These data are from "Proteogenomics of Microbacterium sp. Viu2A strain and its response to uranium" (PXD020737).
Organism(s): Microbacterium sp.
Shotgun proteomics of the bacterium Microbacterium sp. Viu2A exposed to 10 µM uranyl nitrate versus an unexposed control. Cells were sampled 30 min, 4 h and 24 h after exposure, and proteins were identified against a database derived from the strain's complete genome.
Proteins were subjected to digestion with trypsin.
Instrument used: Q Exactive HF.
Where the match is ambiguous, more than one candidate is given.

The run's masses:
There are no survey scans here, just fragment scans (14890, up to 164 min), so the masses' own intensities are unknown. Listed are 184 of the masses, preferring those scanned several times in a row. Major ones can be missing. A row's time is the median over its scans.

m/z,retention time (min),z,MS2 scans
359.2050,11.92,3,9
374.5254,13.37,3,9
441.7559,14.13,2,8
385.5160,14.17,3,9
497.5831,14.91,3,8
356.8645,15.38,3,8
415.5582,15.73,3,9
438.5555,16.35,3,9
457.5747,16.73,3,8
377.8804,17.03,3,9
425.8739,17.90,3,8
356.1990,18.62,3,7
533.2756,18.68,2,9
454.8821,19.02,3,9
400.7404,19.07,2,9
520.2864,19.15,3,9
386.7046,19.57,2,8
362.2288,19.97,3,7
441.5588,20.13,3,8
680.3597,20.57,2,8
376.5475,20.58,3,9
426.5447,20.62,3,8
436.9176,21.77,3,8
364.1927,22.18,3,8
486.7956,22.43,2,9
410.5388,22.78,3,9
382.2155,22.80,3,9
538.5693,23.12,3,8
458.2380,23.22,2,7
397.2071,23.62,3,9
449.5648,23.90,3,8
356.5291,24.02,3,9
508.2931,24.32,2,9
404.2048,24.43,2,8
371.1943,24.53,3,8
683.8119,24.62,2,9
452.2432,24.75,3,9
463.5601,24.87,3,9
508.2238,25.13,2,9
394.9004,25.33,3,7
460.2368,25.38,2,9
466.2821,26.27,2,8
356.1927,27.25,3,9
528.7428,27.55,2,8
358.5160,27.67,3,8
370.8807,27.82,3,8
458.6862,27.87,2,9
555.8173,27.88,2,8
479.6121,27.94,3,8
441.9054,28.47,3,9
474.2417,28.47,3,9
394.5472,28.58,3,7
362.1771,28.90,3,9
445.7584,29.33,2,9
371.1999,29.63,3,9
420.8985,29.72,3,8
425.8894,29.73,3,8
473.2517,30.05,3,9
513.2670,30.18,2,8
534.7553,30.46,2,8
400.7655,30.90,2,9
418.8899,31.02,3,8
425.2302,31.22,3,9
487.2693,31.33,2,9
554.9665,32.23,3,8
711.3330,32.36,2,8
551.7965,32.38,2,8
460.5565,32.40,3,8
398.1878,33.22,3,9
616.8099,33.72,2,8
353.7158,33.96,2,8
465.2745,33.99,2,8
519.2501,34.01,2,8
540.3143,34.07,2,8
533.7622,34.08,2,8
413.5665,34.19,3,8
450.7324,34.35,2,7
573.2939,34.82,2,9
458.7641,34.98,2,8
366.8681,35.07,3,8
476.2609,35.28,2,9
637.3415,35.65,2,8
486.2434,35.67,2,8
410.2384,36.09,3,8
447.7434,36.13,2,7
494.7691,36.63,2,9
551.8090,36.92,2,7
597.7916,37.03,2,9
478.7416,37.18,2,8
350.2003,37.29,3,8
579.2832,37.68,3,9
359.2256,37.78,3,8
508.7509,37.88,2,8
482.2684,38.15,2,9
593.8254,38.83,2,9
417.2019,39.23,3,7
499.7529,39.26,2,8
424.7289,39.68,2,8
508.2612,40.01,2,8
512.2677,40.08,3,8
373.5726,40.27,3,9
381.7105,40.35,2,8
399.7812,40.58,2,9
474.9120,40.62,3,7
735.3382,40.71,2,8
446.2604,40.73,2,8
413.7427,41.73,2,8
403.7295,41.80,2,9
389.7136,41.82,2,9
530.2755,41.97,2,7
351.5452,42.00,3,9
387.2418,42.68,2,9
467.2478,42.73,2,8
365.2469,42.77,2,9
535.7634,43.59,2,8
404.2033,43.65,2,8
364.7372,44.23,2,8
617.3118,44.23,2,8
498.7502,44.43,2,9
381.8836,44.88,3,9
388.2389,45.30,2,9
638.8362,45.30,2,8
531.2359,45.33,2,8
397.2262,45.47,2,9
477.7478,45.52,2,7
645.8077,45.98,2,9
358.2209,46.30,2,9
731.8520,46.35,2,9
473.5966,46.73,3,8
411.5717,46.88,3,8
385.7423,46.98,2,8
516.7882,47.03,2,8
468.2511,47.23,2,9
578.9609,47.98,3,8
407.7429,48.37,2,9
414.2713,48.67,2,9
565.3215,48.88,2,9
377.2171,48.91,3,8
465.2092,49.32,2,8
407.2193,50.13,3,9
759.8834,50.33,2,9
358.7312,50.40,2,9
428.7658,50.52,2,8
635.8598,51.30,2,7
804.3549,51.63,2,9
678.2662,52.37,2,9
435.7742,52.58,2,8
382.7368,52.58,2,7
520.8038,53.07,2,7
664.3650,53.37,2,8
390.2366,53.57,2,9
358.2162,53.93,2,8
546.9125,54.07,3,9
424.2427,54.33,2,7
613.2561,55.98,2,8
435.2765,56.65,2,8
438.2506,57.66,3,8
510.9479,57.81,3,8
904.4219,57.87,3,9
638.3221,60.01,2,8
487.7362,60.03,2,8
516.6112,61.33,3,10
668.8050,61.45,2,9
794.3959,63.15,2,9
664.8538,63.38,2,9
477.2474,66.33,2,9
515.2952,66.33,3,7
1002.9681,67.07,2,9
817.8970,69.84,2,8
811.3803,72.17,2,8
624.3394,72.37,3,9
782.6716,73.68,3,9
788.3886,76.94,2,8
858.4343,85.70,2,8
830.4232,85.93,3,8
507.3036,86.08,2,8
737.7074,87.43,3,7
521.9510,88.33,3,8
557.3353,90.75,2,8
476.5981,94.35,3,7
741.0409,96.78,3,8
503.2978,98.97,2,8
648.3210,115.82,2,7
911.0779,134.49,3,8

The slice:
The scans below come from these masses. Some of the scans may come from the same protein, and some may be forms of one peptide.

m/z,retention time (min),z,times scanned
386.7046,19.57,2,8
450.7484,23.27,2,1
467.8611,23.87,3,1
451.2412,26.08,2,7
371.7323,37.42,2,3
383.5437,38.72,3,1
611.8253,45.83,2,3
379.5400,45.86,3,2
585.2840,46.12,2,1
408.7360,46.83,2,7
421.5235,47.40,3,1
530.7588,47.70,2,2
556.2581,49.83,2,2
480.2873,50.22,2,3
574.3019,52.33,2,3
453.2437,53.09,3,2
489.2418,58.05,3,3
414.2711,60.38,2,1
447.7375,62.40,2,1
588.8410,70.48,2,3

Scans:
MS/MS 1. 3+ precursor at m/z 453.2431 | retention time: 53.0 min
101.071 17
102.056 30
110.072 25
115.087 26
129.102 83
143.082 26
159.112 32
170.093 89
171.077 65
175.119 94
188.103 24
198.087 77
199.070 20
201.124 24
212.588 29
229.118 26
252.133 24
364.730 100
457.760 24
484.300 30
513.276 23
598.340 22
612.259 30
Hits: not identified

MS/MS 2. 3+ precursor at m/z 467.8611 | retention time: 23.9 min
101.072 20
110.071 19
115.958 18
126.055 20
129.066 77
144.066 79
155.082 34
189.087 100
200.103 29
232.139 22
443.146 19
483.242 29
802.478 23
Hits:
1) DTPDDDIM(ox)NHGR (prob. 60%)
2) other (prob. 40%)
Source protein: Pyridoxamine 5'-phosphate oxidase family protein (PWF71_09860, A0AAJ5V905, Microbacterium maritypicum), if the peptide is right
Fragment matches: 110.071 -> imm H; 189.087 -> a_2; 232.139 -> y_2; 483.242 -> y_4

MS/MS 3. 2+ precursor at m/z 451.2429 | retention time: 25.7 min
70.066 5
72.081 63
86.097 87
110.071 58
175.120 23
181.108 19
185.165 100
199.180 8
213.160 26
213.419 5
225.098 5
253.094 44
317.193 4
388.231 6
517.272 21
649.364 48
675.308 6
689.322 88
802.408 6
Hits:
1) VLGDEAAAR (prob. 99%)
Source protein: Triosephosphate isomerase (tpiA, A0AAD3X5J3, Microbacterium maritypicum)
Fragment matches: 72.081 -> imm V; 86.097 -> imm L/I; 175.120 -> y_1; 185.165 -> a_2; 213.160 -> b_2; 317.193 -> y_3; 388.231 -> y_4; 517.272 -> y_5; 689.322 -> y_7; 802.408 -> y_8

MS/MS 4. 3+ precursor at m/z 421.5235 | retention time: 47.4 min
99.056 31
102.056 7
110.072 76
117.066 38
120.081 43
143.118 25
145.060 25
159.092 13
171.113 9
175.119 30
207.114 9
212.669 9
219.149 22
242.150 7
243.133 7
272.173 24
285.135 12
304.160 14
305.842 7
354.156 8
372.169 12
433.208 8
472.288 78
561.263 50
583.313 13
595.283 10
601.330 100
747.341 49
Hits:
1) GSSFHWGAEER (prob. 99%)
Source protein: Carbamoyl phosphate synthase large chain (carB, A0AAJ5VEA5, Microbacterium maritypicum)
Fragment matches: 102.056 -> imm E; 110.072 -> imm H; 117.066 -> a_2; 120.081 -> imm F; 145.060 -> b_2; 159.092 -> imm W; 175.119 -> y_1; 285.135 -> int FH; 304.160 -> y_2; 354.156 -> int SFH-H2O; 372.169 -> int SFH; 433.208 -> y_3; 561.263 -> y_5; 747.341 -> y_6

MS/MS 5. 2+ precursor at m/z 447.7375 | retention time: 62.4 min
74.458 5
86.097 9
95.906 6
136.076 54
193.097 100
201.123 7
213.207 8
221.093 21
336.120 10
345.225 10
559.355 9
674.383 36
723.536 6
Hits:
1) GYDLTLGR (prob. 90%)
Source protein: non-specific serine/threonine protein kinase (MLI01_01260, A0A4Y4B0H0, Microbacterium maritypicum)
Fragment matches: 86.097 -> imm L/I; 136.076 -> imm Y; 193.097 -> a_2; 221.093 -> b_2; 336.120 -> b_3; 345.225 -> y_3; 559.355 -> y_5; 674.383 -> y_6

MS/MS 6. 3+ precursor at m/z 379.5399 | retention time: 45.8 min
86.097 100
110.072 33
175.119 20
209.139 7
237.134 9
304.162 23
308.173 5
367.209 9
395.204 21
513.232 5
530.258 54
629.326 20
Hits:
1) ISGLHVPEER (prob. 90%)
Source protein: HAD-IIA family hydrolase (PWF71_15635, A0AAJ5VAK9, Microbacterium maritypicum)
Fragment matches: 86.097 -> imm L/I; 110.072 -> imm H; 175.119 -> y_1; 209.139 -> int HV-CO; 237.134 -> int HV; 304.162 -> y_2; 308.173 -> int GLH; 395.204 -> int SGLH; 513.232 -> y_4-NH3; 530.258 -> y_4; 629.326 -> y_5

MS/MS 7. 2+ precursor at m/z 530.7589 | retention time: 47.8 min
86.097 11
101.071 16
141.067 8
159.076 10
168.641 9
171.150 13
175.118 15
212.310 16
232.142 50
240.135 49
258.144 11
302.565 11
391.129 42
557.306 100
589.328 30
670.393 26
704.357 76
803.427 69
Hits:
1) M(ox)DQLPLDGR (prob. 99%)
Source protein: Ribonuclease J (rnj, A0A4Y4BDZ1, Microbacterium maritypicum)
Fragment matches: 86.097 -> imm L/I; 101.071 -> imm Q; 175.118 -> y_1; 232.142 -> y_2; 391.129 -> b_3; 557.306 -> y_5; 670.393 -> y_6

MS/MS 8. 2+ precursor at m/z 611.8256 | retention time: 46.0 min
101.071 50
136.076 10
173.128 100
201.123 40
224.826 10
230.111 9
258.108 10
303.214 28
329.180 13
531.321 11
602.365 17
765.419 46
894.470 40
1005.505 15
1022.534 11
Hits:
1) SLQEYALDRK (prob. 99%)
Source protein: Carbamoyl phosphate synthase large chain (carB, A0AAJ5VEA5, Microbacterium maritypicum)
Fragment matches: 101.071 -> imm Q; 136.076 -> imm Y; 173.128 -> a_2; 201.123 -> b_2; 230.111 -> int QE-CO; 258.108 -> int QE; 303.214 -> y_2; 329.180 -> b_3; 531.321 -> y_4; 602.365 -> y_5; 765.419 -> y_6; 894.470 -> y_7; 1005.505 -> y_8-NH3; 1022.534 -> y_8

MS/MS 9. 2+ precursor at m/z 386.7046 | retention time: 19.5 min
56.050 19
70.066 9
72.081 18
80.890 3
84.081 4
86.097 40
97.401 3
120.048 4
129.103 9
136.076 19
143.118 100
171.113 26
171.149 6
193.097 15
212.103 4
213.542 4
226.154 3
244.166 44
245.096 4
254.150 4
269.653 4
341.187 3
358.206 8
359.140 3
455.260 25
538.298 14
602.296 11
Hits:
1) GLM(ox)PNPK (prob. 99%)
Source protein: 50S ribosomal protein L1 (rplA, A0ACD4B4H9, Microbacterium maritypicum)
Fragment matches: 70.066 -> imm P; 84.081 -> imm K-NH3; 86.097 -> imm L/I; 129.103 -> y_1-H2O; 143.118 -> a_2; 171.113 -> b_2; 212.103 -> int PN; 226.154 -> y_2-H2O; 244.166 -> y_2; 245.096 -> int M(ox)P; 254.150 -> b_3-CH4SO; 358.206 -> y_3; 359.140 -> int M(ox)PN; 455.260 -> y_4; 538.298 -> y_5-CH4SO; 602.296 -> y_5

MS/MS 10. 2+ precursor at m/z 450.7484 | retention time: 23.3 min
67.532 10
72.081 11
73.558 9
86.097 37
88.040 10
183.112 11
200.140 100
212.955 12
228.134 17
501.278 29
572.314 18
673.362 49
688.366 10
Hits:
1) NLTAASPAR (prob. 90%)
Source protein: branched-chain-amino-acid transaminase (ilvE, A0A4Y4B6E4, Microbacterium maritypicum)
Fragment matches: 86.097 -> imm L/I; 200.140 -> a_2; 228.134 -> b_2; 501.278 -> y_5; 572.314 -> y_6; 673.362 -> y_7

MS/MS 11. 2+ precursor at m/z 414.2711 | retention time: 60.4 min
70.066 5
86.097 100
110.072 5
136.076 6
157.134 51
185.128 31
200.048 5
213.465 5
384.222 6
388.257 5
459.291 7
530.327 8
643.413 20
Hits:
1) LALAAGALK (prob. 99%)
Source protein: Pyridoxamine 5'-phosphate oxidase family protein (PWF71_09860, A0AAJ5V905, Microbacterium maritypicum)
Fragment matches: 86.097 -> imm L/I; 157.134 -> a_2; 185.128 -> b_2; 388.257 -> y_4; 459.291 -> y_5; 530.327 -> y_6; 643.413 -> y_7

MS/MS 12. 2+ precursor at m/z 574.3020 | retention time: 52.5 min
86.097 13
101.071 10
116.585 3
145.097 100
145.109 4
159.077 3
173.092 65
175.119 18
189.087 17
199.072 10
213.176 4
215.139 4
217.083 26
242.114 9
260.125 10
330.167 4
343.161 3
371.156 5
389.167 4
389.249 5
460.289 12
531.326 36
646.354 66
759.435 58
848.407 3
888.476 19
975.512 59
Hits:
1) TASELDAATLR (prob. 99%)
Source protein: Carbamoyl phosphate synthase large chain (carB, A0AAJ5VEA5, Microbacterium maritypicum)
Fragment matches: 86.097 -> imm L/I; 145.097 -> a_2; 159.077 -> int AS; 173.092 -> b_2; 175.119 -> y_1; 189.087 -> int SE-CO; 199.072 -> int SE-H2O; 215.139 -> int TL; 217.083 -> int SE; 242.114 -> b_3-H2O; 260.125 -> b_3; 330.167 -> int SEL; 371.156 -> b_4-H2O; 389.167 -> b_4; 389.249 -> y_3; 460.289 -> y_4; 531.326 -> y_5; 646.354 -> y_6; 759.435 -> y_7; 888.476 -> y_8; 975.512 -> y_9

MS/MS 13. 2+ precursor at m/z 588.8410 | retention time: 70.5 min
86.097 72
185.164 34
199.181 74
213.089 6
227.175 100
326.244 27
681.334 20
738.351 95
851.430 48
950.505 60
Hits:
1) IIVLGGTGYAGR (prob. 90%)
Source protein: NAD(P)H-binding protein (PWF71_12820, A0AAJ5V9B4, Microbacterium maritypicum)
Fragment matches: 86.097 -> imm L/I; 199.181 -> a_2; 227.175 -> b_2; 326.244 -> b_3; 681.334 -> y_7; 738.351 -> y_8; 851.430 -> y_9; 950.505 -> y_10

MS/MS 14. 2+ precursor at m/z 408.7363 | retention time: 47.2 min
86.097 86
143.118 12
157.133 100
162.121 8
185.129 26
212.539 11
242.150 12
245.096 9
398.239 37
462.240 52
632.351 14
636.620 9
Hits:
1) ALGIPM(ox)AK (prob. 90%)
Source protein: Carbamoyl phosphate synthase large chain (carB, A0AAJ5VEA5, Microbacterium maritypicum)
Fragment matches: 86.097 -> imm L/I; 157.133 -> a_2; 185.129 -> b_2; 242.150 -> b_3; 245.096 -> int PM(ox); 398.239 -> y_4-CH4SO; 462.240 -> y_4; 632.351 -> y_6

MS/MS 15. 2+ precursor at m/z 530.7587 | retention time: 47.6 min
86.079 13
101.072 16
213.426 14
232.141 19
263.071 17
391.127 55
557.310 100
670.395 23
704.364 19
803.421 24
The same precursor as scan 7 and at about the same time. Shared peaks include that scan's b_3, y_2, y_5 and y_6.
Hits:
1) M(ox)DQLPLDGR (prob. 99%)
Source protein: Ribonuclease J (rnj, A0A4Y4BDZ1, Microbacterium maritypicum)
Fragment matches: 101.072 -> imm Q; 232.141 -> y_2; 263.071 -> b_2; 391.127 -> b_3; 557.310 -> y_5; 670.395 -> y_6

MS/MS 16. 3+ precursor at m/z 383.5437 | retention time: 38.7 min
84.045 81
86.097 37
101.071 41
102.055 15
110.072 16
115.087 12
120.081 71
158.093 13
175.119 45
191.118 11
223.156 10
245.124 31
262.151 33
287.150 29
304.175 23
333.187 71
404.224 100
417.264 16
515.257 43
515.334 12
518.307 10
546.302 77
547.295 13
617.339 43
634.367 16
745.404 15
Hits:
1) FRLEAQAASR (prob. 99%)
Source protein: non-specific serine/threonine protein kinase (MLI01_01260, A0A4Y4B0H0, Microbacterium maritypicum)
Fragment matches: 84.045 -> imm E-H2O; 86.097 -> imm L/I; 101.071 -> imm Q; 102.055 -> imm E; 120.081 -> imm F; 158.093 -> y_1-NH3; 175.119 -> y_1; 245.124 -> y_2-NH3; 262.151 -> y_2; 287.150 -> b_2-NH3; 304.175 -> b_2; 333.187 -> y_3; 404.224 -> y_4; 417.264 -> b_3; 515.257 -> y_5-NH3; 518.307 -> a_4; 546.302 -> b_4; 617.339 -> b_5; 745.404 -> b_6

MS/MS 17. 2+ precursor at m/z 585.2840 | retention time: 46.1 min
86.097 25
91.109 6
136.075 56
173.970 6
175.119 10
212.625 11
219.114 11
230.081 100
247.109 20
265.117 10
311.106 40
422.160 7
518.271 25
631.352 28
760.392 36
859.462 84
Hits:
1) YM(ox)VELASGQR (prob. 99%)
Source protein: HAD family phosphatase (F6W70_12570, A0AAD3X0W6, Microbacterium maritypicum)
Fragment matches: 86.097 -> imm L/I; 136.075 -> imm Y; 175.119 -> y_1; 247.109 -> b_2-CH4SO; 311.106 -> b_2; 518.271 -> y_5; 631.352 -> y_6; 760.392 -> y_7; 859.462 -> y_8

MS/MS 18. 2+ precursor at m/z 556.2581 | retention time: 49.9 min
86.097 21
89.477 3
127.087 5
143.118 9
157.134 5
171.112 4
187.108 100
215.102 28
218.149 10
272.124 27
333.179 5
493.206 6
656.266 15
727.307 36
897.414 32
Hits:
1) DVGLAYC(cam)DAK (prob. 99%)
Source protein: Pyridoxamine 5'-phosphate oxidase family protein (PWF71_09860, A0AAJ5V905, Microbacterium maritypicum)
Fragment matches: 86.097 -> imm L/I; 143.118 -> int GL-CO; 171.112 -> int GL; 187.108 -> a_2; 215.102 -> b_2; 218.149 -> y_2; 272.124 -> b_3; 333.179 -> y_3; 493.206 -> y_4; 656.266 -> y_5; 727.307 -> y_6; 897.414 -> y_8

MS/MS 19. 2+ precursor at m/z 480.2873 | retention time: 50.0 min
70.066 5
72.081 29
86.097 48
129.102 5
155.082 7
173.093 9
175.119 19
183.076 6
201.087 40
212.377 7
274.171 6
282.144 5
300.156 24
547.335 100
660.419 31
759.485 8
Hits:
1) EAVLPFKR (prob. 99%)
Source protein: Carbamoyl phosphate synthase large chain (carB, A0AAJ5VEA5, Microbacterium maritypicum)
Fragment matches: 70.066 -> imm P; 72.081 -> imm V; 86.097 -> imm L/I; 173.093 -> a_2; 175.119 -> y_1; 183.076 -> b_2-H2O; 201.087 -> b_2; 274.171 -> y_4^2; 282.144 -> b_3-H2O; 300.156 -> b_3; 547.335 -> y_4; 660.419 -> y_5; 759.485 -> y_6

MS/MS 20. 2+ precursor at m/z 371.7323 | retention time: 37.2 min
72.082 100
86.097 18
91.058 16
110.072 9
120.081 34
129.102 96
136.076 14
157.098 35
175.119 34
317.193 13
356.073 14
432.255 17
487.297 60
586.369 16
Hits:
1) GVVGIAAR (prob. 98%)
Source protein: DUF501 domain-containing protein (F6W70_05095, A0AAD3ZZR4, Microbacterium maritypicum)
Fragment matches: 72.082 -> imm V; 86.097 -> imm L/I; 129.102 -> a_2; 157.098 -> b_2; 175.119 -> y_1; 317.193 -> y_3; 487.297 -> y_5; 586.369 -> y_6

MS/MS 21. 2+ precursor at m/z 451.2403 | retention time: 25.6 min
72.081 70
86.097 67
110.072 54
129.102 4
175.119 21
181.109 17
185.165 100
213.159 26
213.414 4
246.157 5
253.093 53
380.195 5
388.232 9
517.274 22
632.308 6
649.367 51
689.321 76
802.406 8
The same precursor as scan 3 and at about the same time. Shared peaks include scan 3's b_2, y_1, y_4, y_5, y_7 and y_8.
Hits:
1) VLGDEAAAR (prob. 99%)
Source protein: Triosephosphate isomerase (tpiA, A0AAD3X5J3, Microbacterium maritypicum)
Fragment matches: 72.081 -> imm V; 86.097 -> imm L/I; 175.119 -> y_1; 185.165 -> a_2; 213.159 -> b_2; 246.157 -> y_2; 388.232 -> y_4; 517.274 -> y_5; 689.321 -> y_7; 802.406 -> y_8

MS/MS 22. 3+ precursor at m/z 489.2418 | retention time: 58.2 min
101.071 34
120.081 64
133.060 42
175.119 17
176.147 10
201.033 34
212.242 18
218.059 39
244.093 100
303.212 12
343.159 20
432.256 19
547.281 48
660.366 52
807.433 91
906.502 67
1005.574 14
Hits:
1) GC(cam)DQVVFLDEKR (prob. 99%)
Source protein: branched-chain-amino-acid transaminase (ilvE, A0A4Y4B6E4, Microbacterium maritypicum)
Fragment matches: 101.071 -> imm Q; 120.081 -> imm F; 175.119 -> y_1; 218.059 -> b_2; 244.093 -> int DQ; 303.212 -> y_2; 343.159 -> int DQV; 432.256 -> y_3; 547.281 -> y_4; 660.366 -> y_5; 807.433 -> y_6; 906.502 -> y_7; 1005.574 -> y_8

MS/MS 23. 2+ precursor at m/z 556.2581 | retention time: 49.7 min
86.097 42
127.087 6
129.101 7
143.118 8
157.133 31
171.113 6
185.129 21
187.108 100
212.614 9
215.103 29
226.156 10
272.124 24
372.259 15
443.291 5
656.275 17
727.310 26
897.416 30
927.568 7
Same precursor as scan 18 and at about the same time. Recurring here: that scan's b_2, b_3, y_5, y_6 and y_8.
Hits:
1) DVGLAYC(cam)DAK (prob. 90%)
Source protein: Pyridoxamine 5'-phosphate oxidase family protein (PWF71_09860, A0AAJ5V905, Microbacterium maritypicum)
Fragment matches: 86.097 -> imm L/I; 129.101 -> y_1-H2O; 143.118 -> int GL-CO; 157.133 -> int LA-CO; 171.113 -> int GL; 185.129 -> int LA; 187.108 -> a_2; 215.103 -> b_2; 272.124 -> b_3; 656.275 -> y_5; 727.310 -> y_6; 897.416 -> y_8

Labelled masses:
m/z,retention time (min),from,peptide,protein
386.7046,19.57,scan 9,GLM(ox)PNPK,rplA
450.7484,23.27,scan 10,NLTAASPAR,ilvE
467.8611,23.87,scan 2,DTPDDDIM(ox)NHGR (uncertain),"Pyridoxamine 5'-phosphate oxidase family protein (A0AAJ5V905), if the peptide is right"
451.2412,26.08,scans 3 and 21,VLGDEAAAR,tpiA
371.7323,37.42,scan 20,GVVGIAAR,DUF501 domain-containing protein (A0AAD3ZZR4)
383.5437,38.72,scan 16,FRLEAQAASR,non-specific serine/threonine protein kinase (A0A4Y4B0H0)
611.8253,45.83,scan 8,SLQEYALDRK,carB
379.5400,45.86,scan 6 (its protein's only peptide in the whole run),ISGLHVPEER,HAD-IIA family hydrolase (A0AAJ5VAK9) (rests on one peptide)
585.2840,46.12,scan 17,YM(ox)VELASGQR,HAD family phosphatase (A0AAD3X0W6)
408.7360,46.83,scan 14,ALGIPM(ox)AK,carB
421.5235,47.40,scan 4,GSSFHWGAEER,carB
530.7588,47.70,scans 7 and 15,M(ox)DQLPLDGR,rnj
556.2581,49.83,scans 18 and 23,DVGLAYC(cam)DAK,Pyridoxamine 5'-phosphate oxidase family protein (A0AAJ5V905)
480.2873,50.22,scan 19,EAVLPFKR,carB
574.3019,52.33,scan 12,TASELDAATLR,carB
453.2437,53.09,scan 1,unknown,-
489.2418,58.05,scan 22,GC(cam)DQVVFLDEKR,ilvE
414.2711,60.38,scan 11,LALAAGALK,Pyridoxamine 5'-phosphate oxidase family protein (A0AAJ5V905)
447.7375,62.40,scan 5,GYDLTLGR,non-specific serine/threonine protein kinase (A0A4Y4B0H0)
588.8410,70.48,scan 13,IIVLGGTGYAGR,NAD(P)H-binding protein (A0AAJ5V9B4)

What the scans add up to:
- Scans 4, 8, 12, 14 and 19: 5 peptides of Carbamoyl phosphate synthase large chain (carB, A0AAJ5VEA5, Microbacterium maritypicum). These scans cover residues 405-415, 474-484, 856-863, 901-908 and 1083-1092 of its 1095 residues.
- Scans 5 and 16: 2 peptides of non-specific serine/threonine protein kinase (MLI01_01260, A0A4Y4B0H0, Microbacterium maritypicum). These scans cover residues 29-36 and 57-66 of its 562 residues.
- Scans 10 and 22: 2 peptides of branched-chain-amino-acid transaminase (ilvE, A0A4Y4B6E4, Microbacterium maritypicum). These scans cover residues 20-28 and 229-240 of its 366 residues.
- Scans 11, 18 and 23: 2 peptides of Pyridoxamine 5'-phosphate oxidase family protein (PWF71_09860, A0AAJ5V905, Microbacterium maritypicum). These scans cover residues 69-78 and 139-147 of its 167 residues. Scan 2 may belong here too.